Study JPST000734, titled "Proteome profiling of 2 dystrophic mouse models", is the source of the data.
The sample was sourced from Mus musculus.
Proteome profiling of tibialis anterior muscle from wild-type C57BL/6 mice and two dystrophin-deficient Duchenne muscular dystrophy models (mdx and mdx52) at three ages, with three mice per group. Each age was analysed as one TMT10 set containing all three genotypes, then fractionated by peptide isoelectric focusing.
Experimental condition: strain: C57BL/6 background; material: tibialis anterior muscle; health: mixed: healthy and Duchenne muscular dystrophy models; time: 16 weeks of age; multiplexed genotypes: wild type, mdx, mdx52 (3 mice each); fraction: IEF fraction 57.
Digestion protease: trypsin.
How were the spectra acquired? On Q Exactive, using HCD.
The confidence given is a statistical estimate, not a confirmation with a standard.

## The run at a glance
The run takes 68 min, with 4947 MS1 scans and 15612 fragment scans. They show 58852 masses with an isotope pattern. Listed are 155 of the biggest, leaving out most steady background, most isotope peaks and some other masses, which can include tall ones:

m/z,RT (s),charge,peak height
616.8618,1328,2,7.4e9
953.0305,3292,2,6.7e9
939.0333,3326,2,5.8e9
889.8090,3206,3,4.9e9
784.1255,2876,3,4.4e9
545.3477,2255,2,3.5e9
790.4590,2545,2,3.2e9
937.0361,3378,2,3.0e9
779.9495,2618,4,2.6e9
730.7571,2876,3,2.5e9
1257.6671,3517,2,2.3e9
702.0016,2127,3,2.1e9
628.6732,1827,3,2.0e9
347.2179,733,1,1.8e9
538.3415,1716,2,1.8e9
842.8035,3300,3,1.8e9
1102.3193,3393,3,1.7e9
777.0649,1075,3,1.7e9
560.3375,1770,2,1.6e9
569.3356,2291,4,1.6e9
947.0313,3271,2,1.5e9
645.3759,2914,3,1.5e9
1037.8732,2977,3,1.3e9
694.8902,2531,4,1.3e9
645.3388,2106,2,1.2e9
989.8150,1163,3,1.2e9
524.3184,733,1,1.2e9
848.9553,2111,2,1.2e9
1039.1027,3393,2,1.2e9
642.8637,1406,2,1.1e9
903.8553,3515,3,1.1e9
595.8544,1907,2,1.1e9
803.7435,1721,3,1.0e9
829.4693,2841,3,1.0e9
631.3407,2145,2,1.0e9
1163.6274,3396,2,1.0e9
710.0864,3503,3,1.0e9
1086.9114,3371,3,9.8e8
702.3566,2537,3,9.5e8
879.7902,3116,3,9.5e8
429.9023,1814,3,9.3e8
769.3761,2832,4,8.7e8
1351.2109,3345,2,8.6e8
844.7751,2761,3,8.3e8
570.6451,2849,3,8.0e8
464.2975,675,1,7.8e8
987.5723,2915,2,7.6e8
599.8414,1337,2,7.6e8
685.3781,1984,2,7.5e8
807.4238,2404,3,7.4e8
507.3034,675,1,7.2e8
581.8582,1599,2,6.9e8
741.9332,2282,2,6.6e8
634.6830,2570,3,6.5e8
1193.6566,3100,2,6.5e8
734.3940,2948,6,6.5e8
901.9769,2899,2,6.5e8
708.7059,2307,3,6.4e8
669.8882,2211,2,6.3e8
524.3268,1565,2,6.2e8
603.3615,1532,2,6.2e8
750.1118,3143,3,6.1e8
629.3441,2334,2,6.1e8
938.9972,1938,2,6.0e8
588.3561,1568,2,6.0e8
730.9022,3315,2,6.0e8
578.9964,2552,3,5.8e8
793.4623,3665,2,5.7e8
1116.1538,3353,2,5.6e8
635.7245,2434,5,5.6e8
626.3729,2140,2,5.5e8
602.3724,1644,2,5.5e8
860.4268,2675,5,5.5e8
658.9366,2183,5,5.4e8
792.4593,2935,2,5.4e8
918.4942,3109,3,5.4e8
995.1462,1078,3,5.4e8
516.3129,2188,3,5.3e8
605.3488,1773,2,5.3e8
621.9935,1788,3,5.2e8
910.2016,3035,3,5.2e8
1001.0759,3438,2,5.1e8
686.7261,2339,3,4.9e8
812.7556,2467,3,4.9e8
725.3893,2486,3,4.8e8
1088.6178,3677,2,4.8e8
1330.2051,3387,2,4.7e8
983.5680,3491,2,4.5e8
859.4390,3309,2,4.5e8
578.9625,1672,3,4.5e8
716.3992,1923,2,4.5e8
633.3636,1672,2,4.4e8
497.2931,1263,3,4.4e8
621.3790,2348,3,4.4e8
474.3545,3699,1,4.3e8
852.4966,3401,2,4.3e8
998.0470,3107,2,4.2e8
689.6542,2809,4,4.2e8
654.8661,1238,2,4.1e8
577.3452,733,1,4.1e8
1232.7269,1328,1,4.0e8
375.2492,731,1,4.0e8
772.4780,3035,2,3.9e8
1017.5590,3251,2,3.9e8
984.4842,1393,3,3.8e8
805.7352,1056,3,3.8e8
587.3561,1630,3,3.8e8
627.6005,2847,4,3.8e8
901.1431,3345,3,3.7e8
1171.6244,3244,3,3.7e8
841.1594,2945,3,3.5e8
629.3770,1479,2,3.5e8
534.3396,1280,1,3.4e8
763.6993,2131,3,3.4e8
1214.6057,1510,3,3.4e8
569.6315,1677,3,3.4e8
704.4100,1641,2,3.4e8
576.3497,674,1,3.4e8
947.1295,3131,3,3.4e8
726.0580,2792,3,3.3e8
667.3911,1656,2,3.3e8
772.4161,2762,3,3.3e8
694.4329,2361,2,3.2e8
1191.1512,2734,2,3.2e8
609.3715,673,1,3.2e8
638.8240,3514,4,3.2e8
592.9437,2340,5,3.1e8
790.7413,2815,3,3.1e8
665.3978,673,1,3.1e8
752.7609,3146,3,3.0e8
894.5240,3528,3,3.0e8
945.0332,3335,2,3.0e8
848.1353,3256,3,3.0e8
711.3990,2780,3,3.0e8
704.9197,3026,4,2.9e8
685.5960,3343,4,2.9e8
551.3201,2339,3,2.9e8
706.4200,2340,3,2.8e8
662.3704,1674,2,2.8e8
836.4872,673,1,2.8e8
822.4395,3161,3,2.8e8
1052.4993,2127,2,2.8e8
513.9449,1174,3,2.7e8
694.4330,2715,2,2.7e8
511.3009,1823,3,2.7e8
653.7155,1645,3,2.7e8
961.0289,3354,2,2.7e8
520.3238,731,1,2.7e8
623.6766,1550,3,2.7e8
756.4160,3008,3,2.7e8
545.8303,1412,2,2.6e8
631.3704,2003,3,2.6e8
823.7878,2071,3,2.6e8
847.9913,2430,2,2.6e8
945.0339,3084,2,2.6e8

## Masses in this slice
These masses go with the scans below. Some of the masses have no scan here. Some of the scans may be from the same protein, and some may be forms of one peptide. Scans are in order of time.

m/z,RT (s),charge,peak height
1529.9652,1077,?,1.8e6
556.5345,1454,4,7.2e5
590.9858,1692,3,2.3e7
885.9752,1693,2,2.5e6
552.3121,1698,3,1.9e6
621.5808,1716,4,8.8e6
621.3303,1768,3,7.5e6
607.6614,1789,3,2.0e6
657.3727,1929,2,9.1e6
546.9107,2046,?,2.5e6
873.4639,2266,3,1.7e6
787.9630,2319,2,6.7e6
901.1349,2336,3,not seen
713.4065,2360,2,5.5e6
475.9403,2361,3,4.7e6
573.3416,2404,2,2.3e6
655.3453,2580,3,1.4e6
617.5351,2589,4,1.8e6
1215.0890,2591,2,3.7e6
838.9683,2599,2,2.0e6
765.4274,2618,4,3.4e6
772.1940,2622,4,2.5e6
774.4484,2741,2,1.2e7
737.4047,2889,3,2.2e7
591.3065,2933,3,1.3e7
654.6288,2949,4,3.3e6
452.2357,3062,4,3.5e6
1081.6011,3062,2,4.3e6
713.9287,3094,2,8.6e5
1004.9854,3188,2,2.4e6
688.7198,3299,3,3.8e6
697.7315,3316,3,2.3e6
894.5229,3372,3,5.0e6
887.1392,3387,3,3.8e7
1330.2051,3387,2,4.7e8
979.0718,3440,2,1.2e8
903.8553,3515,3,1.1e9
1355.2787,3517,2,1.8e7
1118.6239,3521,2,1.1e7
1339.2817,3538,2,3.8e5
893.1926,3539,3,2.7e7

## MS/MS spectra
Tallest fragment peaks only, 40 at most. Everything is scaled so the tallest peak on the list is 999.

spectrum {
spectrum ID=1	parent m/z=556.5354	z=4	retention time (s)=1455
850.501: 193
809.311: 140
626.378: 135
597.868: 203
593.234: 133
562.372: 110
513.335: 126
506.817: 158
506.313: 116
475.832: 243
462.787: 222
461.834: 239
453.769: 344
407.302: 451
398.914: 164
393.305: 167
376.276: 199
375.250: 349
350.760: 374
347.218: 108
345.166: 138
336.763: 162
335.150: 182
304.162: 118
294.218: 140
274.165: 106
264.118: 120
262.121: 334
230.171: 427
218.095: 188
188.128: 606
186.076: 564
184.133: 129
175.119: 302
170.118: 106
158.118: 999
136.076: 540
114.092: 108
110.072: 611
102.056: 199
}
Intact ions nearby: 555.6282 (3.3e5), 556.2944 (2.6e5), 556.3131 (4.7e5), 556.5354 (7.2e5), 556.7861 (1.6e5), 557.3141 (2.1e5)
Annotated peaks: y1+ +R (175.12); y2+ +C[Carbamidomethyl] (335.15); y4+ +EE (593.23); y6+ +SE (809.31); b1++ +[TMT6plex]-K[TMT6plex] (294.22); b2++ +I (350.76); b3++ +I (407.30); b4++ +H (475.83); b6++ +ED (597.87); b6+++ (398.91); b7++ +G (626.38); imm E (102.06); imm H (110.07); imm Y (136.08); tag ion (230.17)
Hits:
1. [TMT6plex]-K[TMT6plex]IIHEDGYSEEEC[Carbamidomethyl]R, probability 99%
Protein: Guanine nucleotide-binding protein G(i) subunit alpha-2 (Gnai2, P08752)

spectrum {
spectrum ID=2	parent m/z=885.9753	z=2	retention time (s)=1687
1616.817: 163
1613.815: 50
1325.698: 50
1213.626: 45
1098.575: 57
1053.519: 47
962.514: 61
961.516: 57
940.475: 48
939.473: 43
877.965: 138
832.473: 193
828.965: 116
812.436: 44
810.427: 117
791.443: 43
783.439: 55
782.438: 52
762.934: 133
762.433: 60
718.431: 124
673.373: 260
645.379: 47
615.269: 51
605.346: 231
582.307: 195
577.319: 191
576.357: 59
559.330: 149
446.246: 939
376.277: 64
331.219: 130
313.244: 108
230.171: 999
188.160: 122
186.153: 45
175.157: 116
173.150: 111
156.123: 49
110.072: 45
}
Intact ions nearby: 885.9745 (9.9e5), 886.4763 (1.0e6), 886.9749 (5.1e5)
Annotated peaks: y4+ (605.35); y5+ +L (718.43); y6+ +N (832.47); y7+ +E (961.52); y8+ +H (1098.58); y10+ +LN (1325.70); b1+ +[TMT6plex]-T (331.22); b2+ +D (446.25); b3+ +L (559.33); b4+ +N (673.37); b5+ +H (810.43); b6+ +E (939.47); b7+ +N (1053.52); b9++ +LK[TMT6plex] (762.43); b10-NH3++ (782.44); a4+ (645.38); imm H (110.07); tag ion (230.17); b6+ M+1 (940.48); y7+ M+1 (962.51)
Hits:
1. [TMT6plex]-TDLNHENLK[TMT6plex]GGD, probability 99%
Protein: Creatine kinase M-type (Ckm, P07310)

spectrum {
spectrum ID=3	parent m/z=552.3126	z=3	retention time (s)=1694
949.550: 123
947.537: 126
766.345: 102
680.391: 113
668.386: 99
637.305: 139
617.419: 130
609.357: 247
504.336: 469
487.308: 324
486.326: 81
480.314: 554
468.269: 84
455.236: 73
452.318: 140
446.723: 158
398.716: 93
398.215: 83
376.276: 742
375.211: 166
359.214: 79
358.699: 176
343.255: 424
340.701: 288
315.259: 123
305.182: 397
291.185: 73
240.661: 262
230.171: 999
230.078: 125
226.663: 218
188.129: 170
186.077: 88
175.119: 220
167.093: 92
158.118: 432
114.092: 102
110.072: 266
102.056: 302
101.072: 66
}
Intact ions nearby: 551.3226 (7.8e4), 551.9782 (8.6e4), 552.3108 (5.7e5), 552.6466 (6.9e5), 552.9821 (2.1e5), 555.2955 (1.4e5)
Annotated peaks: y1+ +K[TMT6plex] (376.28); y2+ +Q (504.34); y3+ +L (617.42); b1+ +[TMT6plex]-L (343.26); b2+ +H (480.31); b2++ (240.66); b3+ +E (609.36); b3++ (305.18); b4+ +A (680.39); b4++ (340.70); b5++ +N[Deamidated] (398.22); b6++ +N (455.24); y2-H2O+ (486.33); y2-NH3+ (487.31); b6-NH3++ (446.72); a1+ (315.26); a2+ (452.32); int(N[Deamidated]N) (230.08); imm Q (101.07); imm E (102.06); imm H (110.07); tag ion (230.17)
Hits:
1. [TMT6plex]-LHEAN[Deamidated]NELQK[TMT6plex], probability 90%
2. [TMT6plex]-LHEANN[Deamidated]ELQK[TMT6plex], probability 10%
Protein: Protein Hook homolog 3 (Hook3, Q8BUK6)

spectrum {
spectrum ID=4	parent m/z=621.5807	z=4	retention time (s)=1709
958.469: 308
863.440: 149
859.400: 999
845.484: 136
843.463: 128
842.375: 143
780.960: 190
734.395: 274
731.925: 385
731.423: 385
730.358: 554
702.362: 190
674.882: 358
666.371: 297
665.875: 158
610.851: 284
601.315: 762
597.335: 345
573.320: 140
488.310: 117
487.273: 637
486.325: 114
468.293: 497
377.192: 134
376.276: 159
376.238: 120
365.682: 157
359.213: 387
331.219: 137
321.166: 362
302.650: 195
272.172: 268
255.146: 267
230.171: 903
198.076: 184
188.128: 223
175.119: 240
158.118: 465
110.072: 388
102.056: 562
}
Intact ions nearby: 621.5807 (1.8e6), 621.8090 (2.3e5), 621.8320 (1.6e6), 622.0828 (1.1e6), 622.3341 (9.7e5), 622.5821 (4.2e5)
Annotated peaks: y1+ +R (175.12); y2+ +P (272.17); b1+ +[TMT6plex]-E (359.21); b2+ +Q (487.27); b3+ +N (601.32); b4+ +E (730.36); b5+ +E (859.40); b6+ +V (958.47); b10++ (843.46); y2-NH3+ (255.15); y4-CH4SO+ (468.29); y5-CH4SO+ (597.34); y6-CH4SO+ (734.40); y7-CH4SO+ (863.44); b5-NH3+ (842.38); a1+ (331.22); a3+ (573.32); a4+ (702.36); int(QK[TMT6plex]) (486.33); imm E (102.06); imm H (110.07); tag ion (230.17)
Hits:
1. [TMT6plex]-EQNEEVIQK[TMT6plex]EHEM[Oxidation]LPR, probability 99%
Protein: LIM and calponin homology domains 1 (Limch1, A0A571BG24)

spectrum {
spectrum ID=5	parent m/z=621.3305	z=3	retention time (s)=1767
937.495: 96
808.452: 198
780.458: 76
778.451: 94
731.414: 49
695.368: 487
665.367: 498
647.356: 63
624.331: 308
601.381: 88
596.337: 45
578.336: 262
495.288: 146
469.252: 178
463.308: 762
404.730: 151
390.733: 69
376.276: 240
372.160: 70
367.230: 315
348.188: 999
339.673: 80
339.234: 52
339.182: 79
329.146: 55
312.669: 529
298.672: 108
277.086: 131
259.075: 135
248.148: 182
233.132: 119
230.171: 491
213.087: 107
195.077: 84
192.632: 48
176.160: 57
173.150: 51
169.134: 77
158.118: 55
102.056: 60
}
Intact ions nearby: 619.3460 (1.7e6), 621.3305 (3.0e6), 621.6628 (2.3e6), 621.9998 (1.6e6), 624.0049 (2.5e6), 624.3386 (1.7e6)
Annotated peaks: y1+ +K[TMT6plex] (376.28); y2+ +S (463.31); y3+ +N[Deamidated] (578.34); y4+ +S (665.37); y5+ +I (778.45); b1+ +[TMT6plex]-H (367.23); b2+ +Q (495.29); b2++ (248.15); b3+ +E (624.33); b3++ (312.67); b4+ +A (695.37); b4++ (348.19); b5+ +L (808.45); b5++ (404.73); b6+ +E (937.50); b6++ (469.25); y4-H2O+ (647.36); b4-H2O++ (339.18); b4-NH3++ (339.67); a1+ (339.23); a3+ (596.34); a5+ (780.46); int(EM[Oxidation]-H2O) (259.08); int(EM[Oxidation]) (277.09); int(QEA) (329.15); imm E (102.06); tag ion (230.17)
Hits:
1. [TMT6plex]-HQEALEM[Oxidation]ISN[Deamidated]SK[TMT6plex], probability 99%
Protein: Secernin-3 (Scrn3, Q3TMH2)

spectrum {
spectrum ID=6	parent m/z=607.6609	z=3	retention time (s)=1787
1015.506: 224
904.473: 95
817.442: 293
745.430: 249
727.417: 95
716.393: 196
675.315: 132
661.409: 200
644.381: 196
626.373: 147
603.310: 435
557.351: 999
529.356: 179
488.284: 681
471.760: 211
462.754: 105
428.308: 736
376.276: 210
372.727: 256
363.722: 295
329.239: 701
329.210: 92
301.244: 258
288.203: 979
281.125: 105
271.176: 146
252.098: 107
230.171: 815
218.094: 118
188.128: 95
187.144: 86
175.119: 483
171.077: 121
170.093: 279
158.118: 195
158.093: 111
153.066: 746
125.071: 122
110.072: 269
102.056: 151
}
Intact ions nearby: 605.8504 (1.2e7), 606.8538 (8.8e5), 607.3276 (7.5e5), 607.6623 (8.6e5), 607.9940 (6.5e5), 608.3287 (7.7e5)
Annotated peaks: y1+ +R (175.12); y2+ +I (288.20); y4+ +AE (488.28); y5+ +D (603.31); y6+ +L (716.39); y7+ +T (817.44); y8+ +S (904.47); b1+ +[TMT6plex]-V (329.24); b2+ +V (428.31); b3+ +E (557.35); y1-NH3+ (158.09); y2-NH3+ (271.18); y9-NH3+ (1015.51); a1+ (301.24); a3+ (529.36); imm E (102.06); tag ion (230.17)
Hits:
1. [TMT6plex]-VVETMQSTLDAEIR, probability 99%
Protein: Myosin-8 (Myh8, P13542)

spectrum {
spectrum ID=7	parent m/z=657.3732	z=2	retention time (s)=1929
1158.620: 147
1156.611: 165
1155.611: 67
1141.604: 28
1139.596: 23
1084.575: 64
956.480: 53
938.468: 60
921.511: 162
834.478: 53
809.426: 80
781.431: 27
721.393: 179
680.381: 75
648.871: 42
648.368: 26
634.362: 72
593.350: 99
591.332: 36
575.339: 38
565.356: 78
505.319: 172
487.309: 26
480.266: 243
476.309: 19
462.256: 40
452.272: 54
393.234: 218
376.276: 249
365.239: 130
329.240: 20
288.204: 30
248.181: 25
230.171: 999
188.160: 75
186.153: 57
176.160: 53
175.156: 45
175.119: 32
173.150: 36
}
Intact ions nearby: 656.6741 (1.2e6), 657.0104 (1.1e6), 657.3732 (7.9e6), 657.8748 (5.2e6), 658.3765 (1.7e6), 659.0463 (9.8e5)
Annotated peaks: y1+ +K[TMT6plex] (376.28); y2+ +E (505.32); y3+ +E (634.36); y4+ +S (721.39); y5+ +I (834.48); y6+ +S (921.51); b1+ +[TMT6plex]-Y (393.23); b2+ +S (480.27); b3+ +I (593.35); b4+ +S (680.38); b5+ +E (809.43); b6+ +E (938.47); y2-H2O+ (487.31); b2-H2O+ (462.26); b3-H2O+ (575.34); a1+ (365.24); a2+ (452.27); a3+ (565.36); a5+ (781.43); parent-H2O++ (648.37); tag ion (230.17)
Hits:
1. [TMT6plex]-YSISEEK[TMT6plex], probability 99%
Protein: Calcium uptake protein 3, mitochondrial (Micu3, Q9CTY5)

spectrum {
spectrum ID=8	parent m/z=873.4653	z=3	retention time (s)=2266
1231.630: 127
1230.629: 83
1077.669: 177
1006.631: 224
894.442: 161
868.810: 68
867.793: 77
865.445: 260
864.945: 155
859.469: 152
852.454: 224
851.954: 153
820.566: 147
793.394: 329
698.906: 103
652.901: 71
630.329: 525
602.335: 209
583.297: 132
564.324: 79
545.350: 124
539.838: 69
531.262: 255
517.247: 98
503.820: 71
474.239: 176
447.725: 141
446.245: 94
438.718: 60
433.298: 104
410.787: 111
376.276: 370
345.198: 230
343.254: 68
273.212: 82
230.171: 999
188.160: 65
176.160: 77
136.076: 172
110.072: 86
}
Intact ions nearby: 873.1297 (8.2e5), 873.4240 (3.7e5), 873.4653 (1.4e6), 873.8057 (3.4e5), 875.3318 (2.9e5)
Annotated peaks: y1+ +K[TMT6plex] (376.28); y3+ +SK[TMT6plex] (820.57); y3++ (410.79); y5+ +GE (1006.63); y5++ (503.82); y6+ +A (1077.67); y8++ +NL (652.90); b1+ +[TMT6plex]-D (345.20); b2+ +E (474.24); b3+ +G (531.26); b4+ +V (630.33); b5+ +Y (793.39); b6+ +T (894.44); a2+ (446.25); a4+ (602.34); imm Y (136.08); tag ion (230.17)
Hits:
1. [TMT6plex]-DEGVYTC[Carbamidomethyl]SATNLAGESK[TMT6plex]K[TMT6plex] picked at isotope +1, probability 99%
Protein: Hemicentin-2 (Hmcn2, A2AJ76)

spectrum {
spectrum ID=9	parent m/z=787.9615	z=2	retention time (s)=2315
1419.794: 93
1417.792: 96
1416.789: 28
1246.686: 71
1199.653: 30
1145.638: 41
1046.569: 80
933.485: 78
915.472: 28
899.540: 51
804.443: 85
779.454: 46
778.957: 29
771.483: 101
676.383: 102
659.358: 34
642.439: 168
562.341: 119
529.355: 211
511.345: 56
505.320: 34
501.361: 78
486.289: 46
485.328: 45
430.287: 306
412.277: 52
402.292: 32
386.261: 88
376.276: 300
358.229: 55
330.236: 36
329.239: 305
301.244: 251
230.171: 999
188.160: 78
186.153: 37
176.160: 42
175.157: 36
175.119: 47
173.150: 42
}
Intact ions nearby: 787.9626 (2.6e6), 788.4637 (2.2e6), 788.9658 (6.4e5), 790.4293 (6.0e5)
Annotated peaks: y1+ +K[TMT6plex] (376.28); y2+ +E (505.32); y3+ +G (562.34); y4+ +N (676.38); y5+ +Q (804.44); y6+ +E (933.49); y7+ +L (1046.57); y8+ +V (1145.64); y9+ +T (1246.69); b1+ +[TMT6plex]-V (329.24); b2+ +T (430.29); b3+ +V (529.36); b4+ +L (642.44); b5+ +E (771.48); b6+ +Q (899.54); b9+ +NGE (1199.65); y4-NH3+ (659.36); y6-H2O+ (915.47); b2-H2O+ (412.28); b3-H2O+ (511.35); a1+ (301.24); a2+ (402.29); a3+ (501.36); parent-H2O++ (778.96); parent-NH3++ (779.45); tag ion (230.17)
Hits:
1. [TMT6plex]-VTVLEQNGEK[TMT6plex], probability 99%
Protein: Charged multivesicular body protein 7 (Chmp7, Q8R1T1)

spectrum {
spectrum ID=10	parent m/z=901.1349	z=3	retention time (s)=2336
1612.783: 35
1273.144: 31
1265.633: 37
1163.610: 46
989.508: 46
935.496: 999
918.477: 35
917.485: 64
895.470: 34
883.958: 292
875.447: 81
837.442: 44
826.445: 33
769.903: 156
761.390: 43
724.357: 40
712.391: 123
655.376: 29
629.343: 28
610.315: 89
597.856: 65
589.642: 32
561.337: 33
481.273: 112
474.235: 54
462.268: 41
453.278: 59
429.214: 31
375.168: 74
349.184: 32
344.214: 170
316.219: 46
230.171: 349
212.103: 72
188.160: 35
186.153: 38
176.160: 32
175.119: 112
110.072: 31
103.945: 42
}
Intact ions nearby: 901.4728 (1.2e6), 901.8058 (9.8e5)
Annotated peaks: y1+ +R (175.12); y3+ +SS (349.18); y4+ +L (462.27); y5+ +V (561.34); y8+ +PNY (935.50); y10+ +LD (1163.61); b1+ +[TMT6plex]-N (344.21); b2+ +H (481.27); b3+ +E (610.32); b4+ +N (724.36); b5+ +L (837.44); b6++ +K[TMT6plex] (597.86); b9++ +GGD (712.39); b10++ +D (769.90); b11++ +L (826.45); b12++ +D (883.96); b14++ +PN (989.51); y8-H2O+ (917.49); y8-NH3+ (918.48); b10-NH3++ (761.39); b12-NH3++ (875.45); a1+ (316.22); a2+ (453.28); parent-NH3+++ (895.47); int(PN) (212.10); int(PNY) (375.17); int(PNYV) (474.24); imm H (110.07); tag ion (230.17)
Hits:
1. [TMT6plex]-NHENLK[TMT6plex]GGDDLDPNYVLSSR, probability 99%
Protein: Creatine kinase M-type (Ckm, P07310)

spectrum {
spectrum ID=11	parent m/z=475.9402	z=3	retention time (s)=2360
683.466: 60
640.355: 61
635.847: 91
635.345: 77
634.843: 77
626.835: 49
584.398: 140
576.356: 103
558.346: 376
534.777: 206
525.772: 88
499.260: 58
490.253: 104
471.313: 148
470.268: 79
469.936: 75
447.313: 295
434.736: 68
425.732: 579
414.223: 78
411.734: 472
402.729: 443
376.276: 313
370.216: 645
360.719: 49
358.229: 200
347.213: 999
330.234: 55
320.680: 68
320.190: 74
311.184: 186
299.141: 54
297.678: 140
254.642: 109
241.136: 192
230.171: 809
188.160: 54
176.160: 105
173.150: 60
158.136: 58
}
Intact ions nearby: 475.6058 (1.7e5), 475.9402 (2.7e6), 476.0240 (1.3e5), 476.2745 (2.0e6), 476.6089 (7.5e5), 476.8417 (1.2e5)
Annotated peaks: y1+ +K[TMT6plex] (376.28); y2+ +A (447.31); y3+ +E (576.36); b1+ +[TMT6plex]-Q (358.23); b2+ +I (471.31); b3+ +I (584.40); b4+ +V (683.47); y3-H2O+ (558.35); a1+ (330.23); parent-H2O+++ (469.94); parent-NH3+++ (470.27); tag ion (230.17)
Hits:
1. [TMT6plex]-QIIVEEAK[TMT6plex] with a calcium ion in place of two protons (+37.947 Da); the site is not settled, probability 90%
Protein: Cofilin-2 (Cfl2, P45591)

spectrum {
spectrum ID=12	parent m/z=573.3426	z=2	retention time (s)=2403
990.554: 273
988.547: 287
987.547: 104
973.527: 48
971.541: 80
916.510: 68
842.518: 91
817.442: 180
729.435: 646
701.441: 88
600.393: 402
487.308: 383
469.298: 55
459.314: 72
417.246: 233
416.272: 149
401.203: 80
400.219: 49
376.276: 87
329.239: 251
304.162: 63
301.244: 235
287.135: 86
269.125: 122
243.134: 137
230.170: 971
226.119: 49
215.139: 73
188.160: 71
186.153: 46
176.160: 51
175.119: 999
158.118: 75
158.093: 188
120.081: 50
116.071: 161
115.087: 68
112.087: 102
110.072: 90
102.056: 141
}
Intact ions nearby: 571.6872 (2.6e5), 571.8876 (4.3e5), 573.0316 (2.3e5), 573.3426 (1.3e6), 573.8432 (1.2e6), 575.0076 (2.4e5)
Annotated peaks: y1+ +R (175.12); y2+ +E (304.16); y3+ +I (417.25); y7+ (817.44); b1+ +[TMT6plex]-V (329.24); b2+ +S (416.27); b3+ +A (487.31); b4+ +L (600.39); b5+ +E (729.44); b6+ +I (842.52); y1-NH3+ (158.09); y2-NH3+ (287.14); y3-NH3+ (400.22); b3-H2O+ (469.30); a1+ (301.24); a3+ (459.31); a5+ (701.44); int(LE-CO) (215.14); int(LE) (243.13); int(SALE) (401.20); imm E (102.06); imm R-NH3 (112.09); tag ion (230.17)
Hits:
1. [TMT6plex]-VSALEIER, probability 99%
Protein: Malonate--CoA ligase ACSF3, mitochondrial (Acsf3, Q3URE1)

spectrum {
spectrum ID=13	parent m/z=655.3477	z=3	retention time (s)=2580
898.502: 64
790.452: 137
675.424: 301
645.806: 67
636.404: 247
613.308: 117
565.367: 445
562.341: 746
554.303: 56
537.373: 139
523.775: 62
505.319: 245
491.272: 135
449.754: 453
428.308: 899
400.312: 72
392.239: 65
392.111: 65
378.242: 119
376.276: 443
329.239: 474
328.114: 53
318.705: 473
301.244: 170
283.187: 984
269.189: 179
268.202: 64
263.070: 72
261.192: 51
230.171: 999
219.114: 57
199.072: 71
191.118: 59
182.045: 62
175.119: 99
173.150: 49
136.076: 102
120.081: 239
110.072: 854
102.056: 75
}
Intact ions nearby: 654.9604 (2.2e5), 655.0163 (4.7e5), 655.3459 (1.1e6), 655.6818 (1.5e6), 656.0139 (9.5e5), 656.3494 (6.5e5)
Annotated peaks: no assignments
Hits: no reliable match

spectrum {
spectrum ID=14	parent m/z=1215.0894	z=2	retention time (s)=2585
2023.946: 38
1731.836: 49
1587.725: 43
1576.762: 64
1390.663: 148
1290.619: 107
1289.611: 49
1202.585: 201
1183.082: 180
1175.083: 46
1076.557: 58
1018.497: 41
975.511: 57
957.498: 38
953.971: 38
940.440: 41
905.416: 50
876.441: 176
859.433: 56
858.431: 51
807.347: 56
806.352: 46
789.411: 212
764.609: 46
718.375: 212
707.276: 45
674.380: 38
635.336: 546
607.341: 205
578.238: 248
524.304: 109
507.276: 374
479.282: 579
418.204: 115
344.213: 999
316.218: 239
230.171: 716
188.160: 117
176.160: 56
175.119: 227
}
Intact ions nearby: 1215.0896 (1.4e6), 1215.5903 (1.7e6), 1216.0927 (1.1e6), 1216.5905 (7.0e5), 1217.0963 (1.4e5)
Annotated peaks: y1+ +R (175.12); y4+ +GGE (418.20); y5+ +C[Carbamidomethyl] (578.24); y6+ +E (707.28); y7+ +V (806.35); y8+ +V (905.42); y9+ +L (1018.50); y11+ +PS (1202.59); y12+ +S (1289.61); y13+ +T (1390.66); y15+ +SV (1576.76); b1+ +[TMT6plex]-N (344.21); b2+ +Y (507.28); b3+ +Q (635.34); b6+ +M[Oxidation]AS (940.44); b4-CH4SO+ (718.38); b5-CH4SO+ (789.41); b6-CH4SO+ (876.44); b7-CH4SO+ (975.51); b8-CH4SO+ (1076.56); a1+ (316.22); a2+ (479.28); a3+ (607.34); parent-CH4SO++ (1183.08); tag ion (230.17)
Hits:
1. [TMT6plex]-NYQM[Oxidation]ASVTSPSLVVEC[Carbamidomethyl]GGER, probability 99%
Protein: Myoferlin (Myof, Q69ZN7)

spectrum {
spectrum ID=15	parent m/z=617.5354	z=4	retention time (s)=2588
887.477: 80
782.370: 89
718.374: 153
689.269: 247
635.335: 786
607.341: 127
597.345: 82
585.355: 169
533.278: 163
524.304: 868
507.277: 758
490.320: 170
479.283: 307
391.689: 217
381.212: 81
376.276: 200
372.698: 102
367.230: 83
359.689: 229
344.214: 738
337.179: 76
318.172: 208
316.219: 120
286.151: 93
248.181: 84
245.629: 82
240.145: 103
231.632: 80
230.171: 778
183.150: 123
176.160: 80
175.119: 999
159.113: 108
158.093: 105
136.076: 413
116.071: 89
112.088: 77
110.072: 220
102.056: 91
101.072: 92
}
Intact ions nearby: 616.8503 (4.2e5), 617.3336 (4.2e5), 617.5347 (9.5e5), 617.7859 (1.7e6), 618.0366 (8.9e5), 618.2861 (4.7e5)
Annotated peaks: y1+ +R (175.12); b1+ +[TMT6plex]-N (344.21); b2+ +Y (507.28); b3+ +Q (635.34); b4+ +M[Oxidation] (782.37); y1-NH3+ (158.09); y2-H2O+ (286.15); b4-CH4SO+ (718.37); a1+ (316.22); a2+ (479.28); a3+ (607.34); imm Q (101.07); imm E (102.06); imm R-NH3 (112.09); imm Y (136.08); tag ion (230.17)
Hits:
1. [TMT6plex]-NYQM[Oxidation]ASVTSPSLVVEC[Carbamidomethyl]GGER plus a calcium ion in place of two protons (+37.947 Da), site not determined, probability 40%
Protein: Myoferlin (Myof, Q69ZN7), if the peptide is right

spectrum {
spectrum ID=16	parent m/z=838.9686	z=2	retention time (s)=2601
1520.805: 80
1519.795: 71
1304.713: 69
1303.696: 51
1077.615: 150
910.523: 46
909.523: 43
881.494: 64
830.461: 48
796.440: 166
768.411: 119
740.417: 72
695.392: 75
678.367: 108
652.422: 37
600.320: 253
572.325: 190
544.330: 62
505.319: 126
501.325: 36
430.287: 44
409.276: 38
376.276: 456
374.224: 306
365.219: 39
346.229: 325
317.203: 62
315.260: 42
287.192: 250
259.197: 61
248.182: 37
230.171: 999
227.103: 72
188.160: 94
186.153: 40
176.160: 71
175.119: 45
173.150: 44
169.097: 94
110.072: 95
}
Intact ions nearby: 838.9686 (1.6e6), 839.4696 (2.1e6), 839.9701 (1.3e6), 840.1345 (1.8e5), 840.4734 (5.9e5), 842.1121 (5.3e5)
Annotated peaks: y1+ +K[TMT6plex] (376.28); y2+ +E (505.32); y3+ +W[Trp->Kynurenin] (695.39); y4+ +T (796.44); y5+ +I (909.52); y7+ +PA (1077.62); b1+ +[TMT6plex]-G (287.19); b2+ +S (374.22); b4+ +PE (600.32); b6+ +PA (768.41); b7+ +I (881.49); y3-NH3+ (678.37); a1+ (259.20); a2+ (346.23); a4+ (572.33); a6+ (740.42); parent-NH3++ (830.46); int(PA) (169.10); int(PE) (227.10); tag ion (230.17); y5+ M+1 (910.52)
Hits:
1. [TMT6plex]-GSPEPAITW[Trp->Kynurenin]EK[TMT6plex], probability 90%
Protein: Hemicentin-2 (Hmcn2, A2AJ76)

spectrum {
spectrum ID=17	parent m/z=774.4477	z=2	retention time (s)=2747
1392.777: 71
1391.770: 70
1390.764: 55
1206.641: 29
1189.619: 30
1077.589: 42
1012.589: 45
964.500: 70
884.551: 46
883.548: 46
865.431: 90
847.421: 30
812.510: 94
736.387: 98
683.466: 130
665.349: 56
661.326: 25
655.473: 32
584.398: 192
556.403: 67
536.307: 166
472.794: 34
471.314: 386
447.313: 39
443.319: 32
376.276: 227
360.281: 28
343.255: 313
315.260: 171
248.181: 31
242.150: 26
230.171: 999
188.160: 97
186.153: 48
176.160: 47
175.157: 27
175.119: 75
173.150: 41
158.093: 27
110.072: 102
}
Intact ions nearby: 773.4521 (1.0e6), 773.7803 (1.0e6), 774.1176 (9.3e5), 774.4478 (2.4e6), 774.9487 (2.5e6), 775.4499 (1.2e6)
Annotated peaks: y1+ +K[TMT6plex] (376.28); y2+ +C[Carbamidomethyl] (536.31); y3+ +E (665.35); y4+ +A (736.39); y5+ +E (865.43); y6+ +V (964.50); y7+ +L (1077.59); b1+ +[TMT6plex]-L (343.26); b2+ +Q (471.31); b3+ +L (584.40); b4+ +V (683.47); b5+ +E (812.51); b6+ +A (883.55); b7+ +E (1012.59); y5-H2O+ (847.42); a1+ (315.26); a2+ (443.32); a3+ (556.40); a4+ (655.47); int(QL) (242.15); tag ion (230.17); b6+ M+1 (884.55)
Hits:
1. [TMT6plex]-LQLVEAEC[Carbamidomethyl]K[TMT6plex], probability 99%
Protein: Rab GTPase-activating protein 1 (Rabgap1, A2AWA9)

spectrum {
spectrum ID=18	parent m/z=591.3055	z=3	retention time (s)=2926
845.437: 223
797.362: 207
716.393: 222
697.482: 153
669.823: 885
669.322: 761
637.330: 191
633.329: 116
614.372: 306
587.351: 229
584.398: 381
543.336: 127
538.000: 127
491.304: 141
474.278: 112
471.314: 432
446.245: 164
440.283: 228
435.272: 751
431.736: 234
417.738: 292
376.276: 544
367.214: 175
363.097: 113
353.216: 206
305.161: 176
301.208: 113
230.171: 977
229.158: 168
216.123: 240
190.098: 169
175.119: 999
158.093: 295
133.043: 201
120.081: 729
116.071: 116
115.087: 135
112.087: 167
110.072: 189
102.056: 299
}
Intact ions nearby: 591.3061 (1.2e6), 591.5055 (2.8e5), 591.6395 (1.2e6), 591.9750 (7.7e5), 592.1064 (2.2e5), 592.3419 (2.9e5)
Annotated peaks: y1+ +R (175.12); y3+ +LF (435.27); y5+ +SD (637.33); y6+ +C[Carbamidomethyl] (797.36); b1+ +[TMT6plex]-A (301.21); b2++ +R (229.16); b4++ +FE (367.21); b5++ +E (431.74); b9++ (669.32); y1-NH3+ (158.09); y2-NH3+ (305.16); b2-NH3+ (440.28); b3-NH3+ (587.35); b4-NH3+ (716.39); b5-NH3+ (845.44); int(C[Carbamidomethyl]SD) (363.10); imm E (102.06); imm R-NH3 (112.09); imm F (120.08); imm C(cam) (133.04); tag ion (230.17); b9++ M+1 (669.82)
Hits:
1. [TMT6plex]-ARFEELC[Carbamidomethyl]SDLFR, probability 99%
Protein: Heat shock 70 kDa protein 1A (Hspa1a, Q61696) (or a close relative)

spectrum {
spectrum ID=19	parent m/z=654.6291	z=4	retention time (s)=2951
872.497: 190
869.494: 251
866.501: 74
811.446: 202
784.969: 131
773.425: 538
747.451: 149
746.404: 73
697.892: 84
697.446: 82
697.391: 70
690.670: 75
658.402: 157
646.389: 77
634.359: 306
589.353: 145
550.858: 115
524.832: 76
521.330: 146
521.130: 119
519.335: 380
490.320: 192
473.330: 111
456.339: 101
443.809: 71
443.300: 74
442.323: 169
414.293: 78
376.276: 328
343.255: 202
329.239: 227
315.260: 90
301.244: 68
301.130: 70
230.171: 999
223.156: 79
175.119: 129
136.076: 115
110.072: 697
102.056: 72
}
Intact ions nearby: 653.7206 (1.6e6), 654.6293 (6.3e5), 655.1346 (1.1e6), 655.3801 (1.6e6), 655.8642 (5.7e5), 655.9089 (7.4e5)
Annotated peaks: y1+ +K[TMT6plex] (376.28); y2+ +E[Methyl] (519.34); y3+ +D (634.36); y4+ +I (747.45); b1+ +[TMT6plex]-I (343.26); b2+ +L (456.34); b4+ +SD (658.40); b5+ +D (773.43); b6+ +V (872.50); b10++ (784.97); b11++ +Y (866.50); a1+ (315.26); int(YH) (301.13); int(PIK[TMT6plex]E) (697.45); imm E (102.06); imm H (110.07); imm Y (136.08); tag ion (230.17)
Hits:
1. [TMT6plex]-ILSDDVPIK[TMT6plex]EYHIDE[Methyl]K[TMT6plex], probability 90%
Protein: UV excision repair protein RAD23 homolog A (Rad23a, P54726)

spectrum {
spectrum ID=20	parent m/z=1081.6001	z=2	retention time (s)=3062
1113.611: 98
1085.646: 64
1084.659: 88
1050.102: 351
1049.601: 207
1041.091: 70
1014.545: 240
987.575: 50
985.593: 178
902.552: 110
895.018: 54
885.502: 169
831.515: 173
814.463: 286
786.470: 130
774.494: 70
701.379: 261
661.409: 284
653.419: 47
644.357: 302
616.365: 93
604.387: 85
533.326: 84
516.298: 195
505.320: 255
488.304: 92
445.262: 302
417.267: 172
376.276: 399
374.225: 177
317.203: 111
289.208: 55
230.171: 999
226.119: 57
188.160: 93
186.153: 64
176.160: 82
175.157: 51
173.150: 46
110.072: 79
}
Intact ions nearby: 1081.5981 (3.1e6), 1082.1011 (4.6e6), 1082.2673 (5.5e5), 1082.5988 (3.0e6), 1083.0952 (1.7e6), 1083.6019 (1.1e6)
Annotated peaks: y1+ +K[TMT6plex] (376.28); y2+ +E (505.32); y3+ +V (604.39); y4+ +G (661.41); y5+ +L (774.49); y6+ +G (831.52); y7+ +A (902.55); b1+ +[TMT6plex]-S (317.20); b2+ +G (374.23); b3+ +A (445.26); b4+ +A (516.30); b5+ +Q (644.36); b6+ +G (701.38); b7+ +L (814.46); b8+ +A (885.50); b9+ +E (1014.55); b10+ +V (1113.61); y8-CH4SO+ (985.59); y9-CH4SO+ (1084.66); a1+ (289.21); a3+ (417.27); a4+ (488.30); a5+ (616.37); a7+ (786.47); parent-CH4SO++ (1049.60); tag ion (230.17); parent-CH4SO++ M+1 (1050.10)
Hits:
1. [TMT6plex]-SGAAQGLAEVM[Oxidation]AGLGVEK[TMT6plex], probability 99%
Protein: Stalled ribosome sensor GCN1 (Gcn1, E9PVA8)

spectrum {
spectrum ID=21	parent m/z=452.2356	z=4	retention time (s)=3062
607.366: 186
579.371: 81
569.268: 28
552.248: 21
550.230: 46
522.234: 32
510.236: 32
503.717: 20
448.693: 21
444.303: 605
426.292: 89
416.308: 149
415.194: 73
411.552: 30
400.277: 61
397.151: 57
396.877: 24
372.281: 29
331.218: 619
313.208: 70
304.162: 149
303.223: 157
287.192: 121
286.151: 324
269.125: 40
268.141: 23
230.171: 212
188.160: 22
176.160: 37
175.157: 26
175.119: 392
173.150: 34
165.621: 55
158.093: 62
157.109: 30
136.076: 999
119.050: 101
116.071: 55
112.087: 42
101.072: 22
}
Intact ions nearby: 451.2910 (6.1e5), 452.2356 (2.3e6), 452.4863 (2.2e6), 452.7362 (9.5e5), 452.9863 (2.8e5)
Annotated peaks: y1+ +R (175.12); y2+ +E (304.16); b1+ +[TMT6plex]-T (331.22); b2+ +L (444.30); b3+ +Y (607.37); y1-H2O+ (157.11); y1-NH3+ (158.09); y2-H2O+ (286.15); b2-H2O+ (426.29); a1+ (303.22); a2+ (416.31); a3+ (579.37); imm Q (101.07); imm R-NH3 (112.09); imm Y (136.08); tag ion (230.17)
Hits:
1. [TMT6plex]-TLYLQSVTSIEER, carrying a calcium ion in place of two protons (+37.947 Da) at an undetermined site, probability 40%
Protein: NEDD8-activating enzyme E1 catalytic subunit (Uba3, Q8C878), if the peptide is right

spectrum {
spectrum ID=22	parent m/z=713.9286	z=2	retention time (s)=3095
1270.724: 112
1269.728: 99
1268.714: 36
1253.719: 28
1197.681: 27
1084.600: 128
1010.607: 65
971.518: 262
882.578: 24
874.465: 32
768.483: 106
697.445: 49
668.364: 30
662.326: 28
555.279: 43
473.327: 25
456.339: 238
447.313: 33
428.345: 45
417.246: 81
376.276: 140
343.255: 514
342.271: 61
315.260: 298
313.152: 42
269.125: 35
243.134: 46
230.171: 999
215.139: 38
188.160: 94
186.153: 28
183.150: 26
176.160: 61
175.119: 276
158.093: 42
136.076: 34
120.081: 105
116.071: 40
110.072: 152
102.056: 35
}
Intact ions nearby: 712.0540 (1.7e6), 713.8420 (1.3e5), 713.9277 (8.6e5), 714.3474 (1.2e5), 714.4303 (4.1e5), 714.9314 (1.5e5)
Annotated peaks: y1+ +R (175.12); y3+ +IE (417.25); y8+ (874.47); y9+ +P (971.52); y10+ +L (1084.60); b1+ +[TMT6plex]-I (343.26); b2+ +L (456.34); b5+ +PSG (697.45); b6+ +A (768.48); b8+ +LE (1010.61); y1-NH3+ (158.09); a1+ (315.26); a2+ (428.35); int(LE-CO) (215.14); int(LE) (243.13); int(PSGA) (313.15); int(PSGALE) (555.28); imm E (102.06); tag ion (230.17)
Hits:
1. [TMT6plex]-ILPSGALEIER, probability 99%
Protein: Hemicentin-2 (Hmcn2, A2AJ76)

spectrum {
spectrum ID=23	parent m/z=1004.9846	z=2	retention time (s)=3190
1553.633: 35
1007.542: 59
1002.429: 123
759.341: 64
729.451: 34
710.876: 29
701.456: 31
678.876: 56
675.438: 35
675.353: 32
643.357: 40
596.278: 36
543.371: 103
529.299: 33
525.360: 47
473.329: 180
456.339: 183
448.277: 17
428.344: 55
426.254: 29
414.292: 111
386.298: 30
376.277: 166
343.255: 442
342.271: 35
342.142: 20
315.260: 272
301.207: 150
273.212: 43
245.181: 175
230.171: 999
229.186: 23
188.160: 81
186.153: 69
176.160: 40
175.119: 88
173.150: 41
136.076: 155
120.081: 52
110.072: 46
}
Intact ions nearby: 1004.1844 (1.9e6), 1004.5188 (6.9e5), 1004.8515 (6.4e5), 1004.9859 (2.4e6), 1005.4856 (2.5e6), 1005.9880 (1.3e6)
Annotated peaks: y1+ +R (175.12); y5+ (596.28); y6+ +Y (759.34); y8+ +NE (1002.43); y12+ (1553.63); b1+ +[TMT6plex]-L (343.26); b2+ +I (456.34); b3+ +S (543.37); b4+ +W (729.45); b6+ +YD (1007.54); b3-H2O+ (525.36); a1+ (315.26); a2+ (428.34); a4+ (701.46); imm Y (136.08); tag ion (230.17)
Hits:
1. [TMT6plex]-LISWYDNEYGYSNR, probability 99%
Protein: Glyceraldehyde-3-phosphate dehydrogenase (Gapdh, P16858)

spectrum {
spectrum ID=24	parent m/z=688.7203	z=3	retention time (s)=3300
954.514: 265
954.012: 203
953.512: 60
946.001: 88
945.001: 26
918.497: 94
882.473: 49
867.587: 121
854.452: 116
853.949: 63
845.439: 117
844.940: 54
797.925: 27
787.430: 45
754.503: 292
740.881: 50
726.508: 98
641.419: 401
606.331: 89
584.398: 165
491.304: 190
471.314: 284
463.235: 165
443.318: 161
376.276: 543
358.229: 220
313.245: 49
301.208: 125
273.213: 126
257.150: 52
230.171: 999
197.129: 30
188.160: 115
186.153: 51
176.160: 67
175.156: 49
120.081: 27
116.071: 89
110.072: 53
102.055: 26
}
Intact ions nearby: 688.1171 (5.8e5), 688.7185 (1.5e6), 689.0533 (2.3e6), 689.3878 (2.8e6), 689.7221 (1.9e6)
Annotated peaks: y1+ +K[TMT6plex] (376.28); y10++ (740.88); y13++ +GLL (882.47); b1+ +[TMT6plex]-A (301.21); b2+ +G (358.23); b3+ +L (471.31); b4+ +L (584.40); b5+ +G (641.42); b6+ +L (754.50); b7+ +L (867.59); b13++ (844.94); a1+ (273.21); a3+ (443.32); a6+ (726.51); imm E (102.06); tag ion (230.17)
Hits:
1. [TMT6plex]-AGLLGLLEEM[Dioxidation]RDEK[TMT6plex], probability 80%
Protein: Myosin-8 (Myh8, P13542), if the peptide is right

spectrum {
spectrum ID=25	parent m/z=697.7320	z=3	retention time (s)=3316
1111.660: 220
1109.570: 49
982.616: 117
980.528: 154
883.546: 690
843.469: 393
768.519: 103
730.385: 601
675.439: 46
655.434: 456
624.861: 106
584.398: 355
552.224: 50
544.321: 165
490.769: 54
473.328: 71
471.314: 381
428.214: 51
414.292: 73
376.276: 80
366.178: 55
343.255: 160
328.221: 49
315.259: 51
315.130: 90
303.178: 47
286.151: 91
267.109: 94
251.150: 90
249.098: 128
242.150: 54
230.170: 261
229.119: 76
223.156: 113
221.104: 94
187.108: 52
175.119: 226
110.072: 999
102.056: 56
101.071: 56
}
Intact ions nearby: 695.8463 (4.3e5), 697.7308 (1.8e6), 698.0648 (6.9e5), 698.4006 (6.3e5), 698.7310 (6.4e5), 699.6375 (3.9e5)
Annotated peaks: y1+ +R (175.12); y2+ +Q (303.18); y4+ +QI (544.32); y6+ +GE (730.39); y7+ +L (843.47); y8+ +H (980.53); y8++ (490.77); y9+ +E (1109.57); b1+ +[TMT6plex]-L (343.26); b2+ +Q (471.31); b3+ +L (584.40); b4+ +A (655.43); b5+ +L (768.52); b6+ +D (883.55); b7+ +V (982.62); b8+ +E (1111.66); b9++ +H (624.86); y2-NH3+ (286.15); a1+ (315.26); int(HL-CO) (223.16); int(LD) (229.12); int(QL) (242.15); int(EH-H2O) (249.10); int(HL) (251.15); int(EH) (267.11); int(GEQ) (315.13); int(VEH) (366.18); int(LGEQ) (428.21); imm Q (101.07); imm E (102.06); imm H (110.07); tag ion (230.17)
Hits:
1. [TMT6plex]-LQLALDVEHLGEQIQR, probability 99%
Protein: Conserved oligomeric Golgi complex subunit 2 (Cog2, Q921L5)

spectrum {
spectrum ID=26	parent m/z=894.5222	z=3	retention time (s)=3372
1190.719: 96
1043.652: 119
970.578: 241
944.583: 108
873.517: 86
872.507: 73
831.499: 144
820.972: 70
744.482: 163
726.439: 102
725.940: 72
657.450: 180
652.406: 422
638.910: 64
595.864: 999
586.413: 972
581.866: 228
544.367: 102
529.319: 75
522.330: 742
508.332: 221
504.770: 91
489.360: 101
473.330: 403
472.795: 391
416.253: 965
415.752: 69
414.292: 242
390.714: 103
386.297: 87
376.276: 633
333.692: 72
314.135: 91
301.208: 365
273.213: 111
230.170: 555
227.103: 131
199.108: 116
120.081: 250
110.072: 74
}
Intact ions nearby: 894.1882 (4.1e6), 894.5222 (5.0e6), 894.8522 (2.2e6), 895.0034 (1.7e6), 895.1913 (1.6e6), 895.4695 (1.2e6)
Annotated peaks: y1+ +K[TMT6plex] (376.28); y2+ +L (489.36); y3+ +P (586.41); y4+ +A (657.45); y5+ +S (744.48); y7+ +PE (970.58); b3+ +[TMT6plex]-K[TMT6plex]ED (831.50); b3++ (416.25); b4+ +L (944.58); b4++ (472.80); b5+ +V (1043.65); b5++ (522.33); b6+ +F (1190.72); b6++ (595.86); b7++ +I (652.41); b8++ +F (725.94); b9++ +W[Trp->Kynurenin] (820.97); int(PE-CO) (199.11); int(PE) (227.10); int(PES) (314.14); imm F (120.08); tag ion (230.17); b8++ M+1 (726.44)
Hits:
1. [TMT6plex]-K[TMT6plex]EDLVFIFW[Trp->Kynurenin]APESAPLK[TMT6plex], probability 90%
Protein: Cofilin-2 (Cfl2, P45591)

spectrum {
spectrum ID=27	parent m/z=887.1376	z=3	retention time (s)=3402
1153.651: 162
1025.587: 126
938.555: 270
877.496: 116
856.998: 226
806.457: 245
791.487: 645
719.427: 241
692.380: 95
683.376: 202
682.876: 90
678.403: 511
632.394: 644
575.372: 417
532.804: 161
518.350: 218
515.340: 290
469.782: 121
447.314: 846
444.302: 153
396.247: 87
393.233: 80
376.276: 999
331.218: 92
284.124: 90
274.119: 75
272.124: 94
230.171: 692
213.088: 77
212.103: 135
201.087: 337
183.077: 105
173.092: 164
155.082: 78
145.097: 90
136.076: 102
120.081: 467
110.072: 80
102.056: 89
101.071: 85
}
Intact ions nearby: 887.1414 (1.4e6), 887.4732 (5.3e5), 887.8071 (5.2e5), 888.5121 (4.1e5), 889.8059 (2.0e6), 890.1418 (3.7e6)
Annotated peaks: y1+ +K[TMT6plex] (376.28); y2+ +A (447.31); y3+ +A (518.35); y4+ +G (575.37); y5+ +G (632.39); y6+ +S (719.43); y7+ +S (806.46); y8+ +A (877.50); b1+ +[TMT6plex]-T (331.22); b2+ +L (444.30); b3+ +A (515.34); b4+ +Y (678.40); b5+ +L (791.49); b6+ +F (938.56); b7+ +S (1025.59); b9+ +GA (1153.65); int(TA-CO) (145.10); int(TA-H2O) (155.08); int(TA) (173.09); int(AE-H2O) (183.08); int(AE) (201.09); int(AEA) (272.12); imm Q (101.07); imm E (102.06); imm F (120.08); imm Y (136.08); tag ion (230.17)
Hits:
1. [TMT6plex]-TLAYLFSGAQTAEAEASSGGAAK[TMT6plex], probability 99%
Protein: Myosin-2 (Myh2, G3UW82)

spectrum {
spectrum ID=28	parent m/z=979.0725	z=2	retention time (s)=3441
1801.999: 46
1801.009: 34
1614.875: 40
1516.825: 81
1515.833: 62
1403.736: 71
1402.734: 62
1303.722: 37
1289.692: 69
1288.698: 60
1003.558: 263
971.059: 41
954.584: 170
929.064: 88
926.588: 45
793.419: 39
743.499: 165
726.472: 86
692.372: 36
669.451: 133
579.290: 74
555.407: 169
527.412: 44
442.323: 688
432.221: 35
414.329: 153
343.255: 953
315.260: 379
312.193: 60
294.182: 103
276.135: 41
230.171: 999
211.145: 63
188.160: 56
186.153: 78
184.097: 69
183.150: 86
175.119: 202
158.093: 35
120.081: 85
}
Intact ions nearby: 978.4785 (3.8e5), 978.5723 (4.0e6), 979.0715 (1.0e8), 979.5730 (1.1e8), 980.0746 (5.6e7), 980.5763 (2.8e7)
Annotated peaks: y1+ +R (175.12); y3+ +QE (432.22); y4+ +F (579.29); y5+ +I (692.37); y6+ +T (793.42); y8+ +PI (1003.56); y10+ +GK[Succinyl] (1288.70); y11+ +N (1402.73); y13+ +VI (1614.88); b1+ +[TMT6plex]-L (343.26); b2+ +V (442.32); b3+ +I (555.41); b4+ +N (669.45); b5+ +G (726.47); b6+ +K[Succinyl] (954.58); y1-NH3+ (158.09); a1+ (315.26); a2+ (414.33); a3+ (527.41); a6+ (926.59); int(PI-CO) (183.15); int(PI) (211.15); int(FQ) (276.14); int(PIT-H2O) (294.18); int(PIT) (312.19); imm F (120.08); tag ion (230.17); y10+ M+1 (1289.69); y11+ M+1 (1403.74)
Hits:
1. [TMT6plex]-LVINGK[Succinyl]PITIFQER, probability 90%
Protein: Glyceraldehyde-3-phosphate dehydrogenase (Gapdh, P16858)

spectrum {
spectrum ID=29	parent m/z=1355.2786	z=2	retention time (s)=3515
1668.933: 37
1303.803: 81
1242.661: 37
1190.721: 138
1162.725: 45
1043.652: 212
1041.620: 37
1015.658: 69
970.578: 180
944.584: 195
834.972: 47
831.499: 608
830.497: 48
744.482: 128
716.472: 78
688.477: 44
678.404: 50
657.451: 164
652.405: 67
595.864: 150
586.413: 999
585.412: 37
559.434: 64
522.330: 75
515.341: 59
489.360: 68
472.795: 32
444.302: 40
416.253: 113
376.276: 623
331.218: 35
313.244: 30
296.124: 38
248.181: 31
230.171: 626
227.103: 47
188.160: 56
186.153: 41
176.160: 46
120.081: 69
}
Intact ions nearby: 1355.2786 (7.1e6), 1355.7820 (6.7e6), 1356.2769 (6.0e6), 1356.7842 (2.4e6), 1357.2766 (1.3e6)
Relative to scan 26, the neutral mass is about 28.00 Da heavier. Recurring here: scan 26's b5+, b6+, y1+, y2+, y3+, y4+, y5+ and y7+. Shifted by that mass, divided by the ion's charge: scan 26's b9++ to 834.97.
Annotated peaks: y1+ +K[TMT6plex] (376.28); y2+ +L (489.36); y3+ +P (586.41); y4+ +A (657.45); y5+ +S (744.48); y7+ +PE (970.58); y8+ +A (1041.62); b2+ +[TMT6plex]-K[TMT6plex]E (716.47); b3+ +D (831.50); b4+ +L (944.58); b5+ +V (1043.65); b6+ +F (1190.72); b7+ +I (1303.80); b9+ +FW[Dioxidation] (1668.93); b9++ (834.97); y9-NH3+ (1242.66); a1+ (559.43); a2+ (688.48); a5+ (1015.66); a6+ (1162.73); int(PE) (227.10); imm F (120.08); tag ion (230.17)
Hits:
1. [TMT6plex]-K[TMT6plex]EDLVFIFW[Dioxidation]APESAPLK[TMT6plex], probability 90%
Protein: Cofilin-2 (Cfl2, P45591)

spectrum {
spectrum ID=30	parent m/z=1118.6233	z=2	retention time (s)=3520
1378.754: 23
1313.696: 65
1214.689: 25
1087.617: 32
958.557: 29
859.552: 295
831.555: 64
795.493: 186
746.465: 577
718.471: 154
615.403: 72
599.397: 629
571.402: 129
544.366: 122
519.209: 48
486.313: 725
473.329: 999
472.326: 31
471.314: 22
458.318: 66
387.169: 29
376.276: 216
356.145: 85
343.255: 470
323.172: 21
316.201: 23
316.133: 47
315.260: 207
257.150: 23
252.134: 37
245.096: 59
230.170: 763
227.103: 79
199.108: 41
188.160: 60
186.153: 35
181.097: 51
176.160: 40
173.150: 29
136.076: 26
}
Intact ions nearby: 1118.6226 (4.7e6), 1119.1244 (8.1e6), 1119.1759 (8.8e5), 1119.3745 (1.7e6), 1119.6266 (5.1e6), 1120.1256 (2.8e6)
Annotated peaks: y1+ +K[TMT6plex] (376.28); y2+ +P (473.33); y3+ +A (544.37); y4+ +A (615.40); b1+ +[TMT6plex]-L (343.26); b2+ +E[Methyl] (486.31); b3+ +L (599.40); b4+ +F (746.47); b5+ +L (859.55); b8+ +PEE (1214.69); y6-CH4SO+ (795.49); y7-CH4SO+ (958.56); y10-CH4SO+ (1313.70); a1+ (315.26); a2+ (458.32); a3+ (571.40); a4+ (718.47); a5+ (831.56); int(PE-CO) (199.11); int(PE) (227.10); int(PM[Oxidation]) (245.10); int(E[Methyl]L) (257.15); int(PM[Oxidation]A) (316.13); int(PEE) (356.15); int(PM[Oxidation]AA) (387.17); int(PEEY) (519.21); imm Y (136.08); tag ion (230.17)
Hits:
1. [TMT6plex]-LE[Methyl]LFLPEEYPM[Oxidation]AAPK[TMT6plex], probability 80%
2. [TMT6plex]-LE[Methyl]LFLPEEYP[Oxidation]MAAPK[TMT6plex], probability 10%
Protein: Ubiquitin-conjugating enzyme E2 N (Ube2n, P61089)

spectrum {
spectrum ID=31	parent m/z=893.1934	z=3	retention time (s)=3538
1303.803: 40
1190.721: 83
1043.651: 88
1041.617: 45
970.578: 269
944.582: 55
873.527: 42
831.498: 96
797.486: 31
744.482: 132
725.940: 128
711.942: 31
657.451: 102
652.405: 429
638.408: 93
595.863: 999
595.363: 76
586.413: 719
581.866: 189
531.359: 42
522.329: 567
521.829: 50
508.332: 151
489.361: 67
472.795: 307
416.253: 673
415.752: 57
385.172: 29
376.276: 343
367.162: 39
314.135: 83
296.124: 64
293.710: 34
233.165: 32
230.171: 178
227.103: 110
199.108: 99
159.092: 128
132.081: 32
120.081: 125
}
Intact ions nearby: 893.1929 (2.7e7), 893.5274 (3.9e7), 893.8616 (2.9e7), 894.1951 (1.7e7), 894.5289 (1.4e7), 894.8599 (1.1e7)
Against scan 26, this peptide measures about 3.99 Da lighter. The peaks in common include that scan's b7++, b8++, y1+, y2+, y3+, y4+, y5+ and y7+.
Annotated peaks: y1+ +K[TMT6plex] (376.28); y2+ +L (489.36); y3+ +P (586.41); y3++ (293.71); y4+ +A (657.45); y5+ +S (744.48); y6+ +E (873.53); y7+ +P (970.58); y8+ +A (1041.62); b3+ +[TMT6plex]-K[TMT6plex]ED (831.50); b3++ (416.25); b4+ +L (944.58); b4++ (472.80); b5+ +V (1043.65); b5++ (522.33); b6+ +F (1190.72); b6++ (595.86); b7+ +I (1303.80); b7++ (652.41); b8++ +F (725.94); int(PE-CO) (199.11); int(PE) (227.10); int(PES-H2O) (296.12); int(PES) (314.14); int(APES) (385.17); imm F (120.08); imm W (159.09); tag ion (230.17)
Hits:
1. [TMT6plex]-K[TMT6plex]EDLVFIFWAPESAPLK[TMT6plex], probability 99%
Protein: Cofilin-2 (Cfl2, P45591)

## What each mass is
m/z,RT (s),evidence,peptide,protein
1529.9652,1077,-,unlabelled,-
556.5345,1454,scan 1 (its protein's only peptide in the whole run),[TMT6plex]-K[TMT6plex]IIHEDGYSEEEC[Carbamidomethyl]R,Gnai2 (rests on one peptide)
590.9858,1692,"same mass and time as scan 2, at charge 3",[TMT6plex]-TDLNHENLK[TMT6plex]GGD,Ckm
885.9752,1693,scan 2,[TMT6plex]-TDLNHENLK[TMT6plex]GGD,Ckm
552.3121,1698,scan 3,[TMT6plex]-LHEAN[Deamidated]NELQK[TMT6plex] (site uncertain),Hook3
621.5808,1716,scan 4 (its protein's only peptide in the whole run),[TMT6plex]-EQNEEVIQK[TMT6plex]EHEM[Oxidation]LPR,Limch1 (rests on one peptide)
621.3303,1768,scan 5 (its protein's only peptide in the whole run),[TMT6plex]-HQEALEM[Oxidation]ISN[Deamidated]SK[TMT6plex],Scrn3 (rests on one peptide)
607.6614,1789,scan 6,[TMT6plex]-VVETMQSTLDAEIR,Myh8
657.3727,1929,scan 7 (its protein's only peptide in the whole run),[TMT6plex]-YSISEEK[TMT6plex],Micu3 (rests on one peptide)
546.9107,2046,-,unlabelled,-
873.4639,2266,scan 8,[TMT6plex]-DEGVYTC[Carbamidomethyl]SATNLAGESK[TMT6plex]K[TMT6plex] picked at isotope +1,Hmcn2
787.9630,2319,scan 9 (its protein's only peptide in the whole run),[TMT6plex]-VTVLEQNGEK[TMT6plex],Chmp7 (rests on one peptide)
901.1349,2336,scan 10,[TMT6plex]-NHENLK[TMT6plex]GGDDLDPNYVLSSR,Ckm
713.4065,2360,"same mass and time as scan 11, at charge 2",[TMT6plex]-QIIVEEAK[TMT6plex] with a calcium ion in place of two protons (+37.947 Da); the site is not settled,Cfl2
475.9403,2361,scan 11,[TMT6plex]-QIIVEEAK[TMT6plex] with a calcium ion in place of two protons (+37.947 Da) (unlocalised),Cfl2
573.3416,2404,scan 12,[TMT6plex]-VSALEIER,Acsf3
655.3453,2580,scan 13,unlabelled,-
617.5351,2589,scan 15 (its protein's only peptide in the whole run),[TMT6plex]-NYQM[Oxidation]ASVTSPSLVVEC[Carbamidomethyl]GGER with a calcium ion in place of two protons (+37.947 Da); the site is not settled (only a guess),"Myof, if the peptide is right (rests on one peptide)"
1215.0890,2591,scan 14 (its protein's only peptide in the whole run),[TMT6plex]-NYQM[Oxidation]ASVTSPSLVVEC[Carbamidomethyl]GGER,Myof (rests on one peptide)
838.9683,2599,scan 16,[TMT6plex]-GSPEPAITW[Trp->Kynurenin]EK[TMT6plex],Hmcn2
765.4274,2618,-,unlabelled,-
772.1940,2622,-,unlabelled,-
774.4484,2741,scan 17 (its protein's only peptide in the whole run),[TMT6plex]-LQLVEAEC[Carbamidomethyl]K[TMT6plex],Rabgap1 (rests on one peptide)
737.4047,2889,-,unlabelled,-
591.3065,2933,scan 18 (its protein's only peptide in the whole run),[TMT6plex]-ARFEELC[Carbamidomethyl]SDLFR,Hspa1a (or a close relative) (rests on one peptide)
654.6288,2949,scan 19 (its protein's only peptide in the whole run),[TMT6plex]-ILSDDVPIK[TMT6plex]EYHIDE[Methyl]K[TMT6plex],Rad23a (rests on one peptide)
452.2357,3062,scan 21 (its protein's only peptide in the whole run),"[TMT6plex]-TLYLQSVTSIEER, carrying a calcium ion in place of two protons (+37.947 Da) at an undetermined site (only a guess)","Uba3, if the peptide is right (rests on one peptide)"
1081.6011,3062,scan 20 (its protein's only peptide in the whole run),[TMT6plex]-SGAAQGLAEVM[Oxidation]AGLGVEK[TMT6plex],Gcn1 (rests on one peptide)
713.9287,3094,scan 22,[TMT6plex]-ILPSGALEIER,Hmcn2
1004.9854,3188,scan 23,[TMT6plex]-LISWYDNEYGYSNR,Gapdh
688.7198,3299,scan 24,[TMT6plex]-AGLLGLLEEM[Dioxidation]RDEK[TMT6plex] (uncertain),"Myh8, if the peptide is right"
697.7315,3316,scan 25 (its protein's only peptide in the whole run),[TMT6plex]-LQLALDVEHLGEQIQR,Cog2 (rests on one peptide)
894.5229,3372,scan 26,[TMT6plex]-K[TMT6plex]EDLVFIFW[Trp->Kynurenin]APESAPLK[TMT6plex],Cfl2
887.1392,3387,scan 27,[TMT6plex]-TLAYLFSGAQTAEAEASSGGAAK[TMT6plex],Myh2
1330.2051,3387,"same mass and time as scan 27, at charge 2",[TMT6plex]-TLAYLFSGAQTAEAEASSGGAAK[TMT6plex],Myh2
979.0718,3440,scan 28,[TMT6plex]-LVINGK[Succinyl]PITIFQER,Gapdh
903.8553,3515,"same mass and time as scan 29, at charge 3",[TMT6plex]-K[TMT6plex]EDLVFIFW[Dioxidation]APESAPLK[TMT6plex],Cfl2
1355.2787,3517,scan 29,[TMT6plex]-K[TMT6plex]EDLVFIFW[Dioxidation]APESAPLK[TMT6plex],Cfl2
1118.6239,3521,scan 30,[TMT6plex]-LE[Methyl]LFLPEEYPM[Oxidation]AAPK[TMT6plex] (site uncertain),Ube2n
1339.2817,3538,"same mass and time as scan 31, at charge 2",[TMT6plex]-K[TMT6plex]EDLVFIFWAPESAPLK[TMT6plex],Cfl2
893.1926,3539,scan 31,[TMT6plex]-K[TMT6plex]EDLVFIFWAPESAPLK[TMT6plex],Cfl2

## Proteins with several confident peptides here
- Scans 2 and 10: 2 peptides of Creatine kinase M-type (Ckm, P07310). These scans cover residues 108-130 of its 381 residues.
- Scans 8, 16 and 22: 3 peptides of Hemicentin-2 (Hmcn2, A2AJ76). These scans cover residues 1893-1910, 3940-3950 and 4097-4107 of its 5100 residues.
- Scans 11, 26, 29 and 31: 2 peptides of Cofilin-2 (Cfl2, P45591). These scans cover residues 46-53 and 96-112 of its 166 residues.
- Scans 23 and 28: 2 peptides of Glyceraldehyde-3-phosphate dehydrogenase (Gapdh, P16858). These scans cover residues 65-78 and 308-321 of its 333 residues.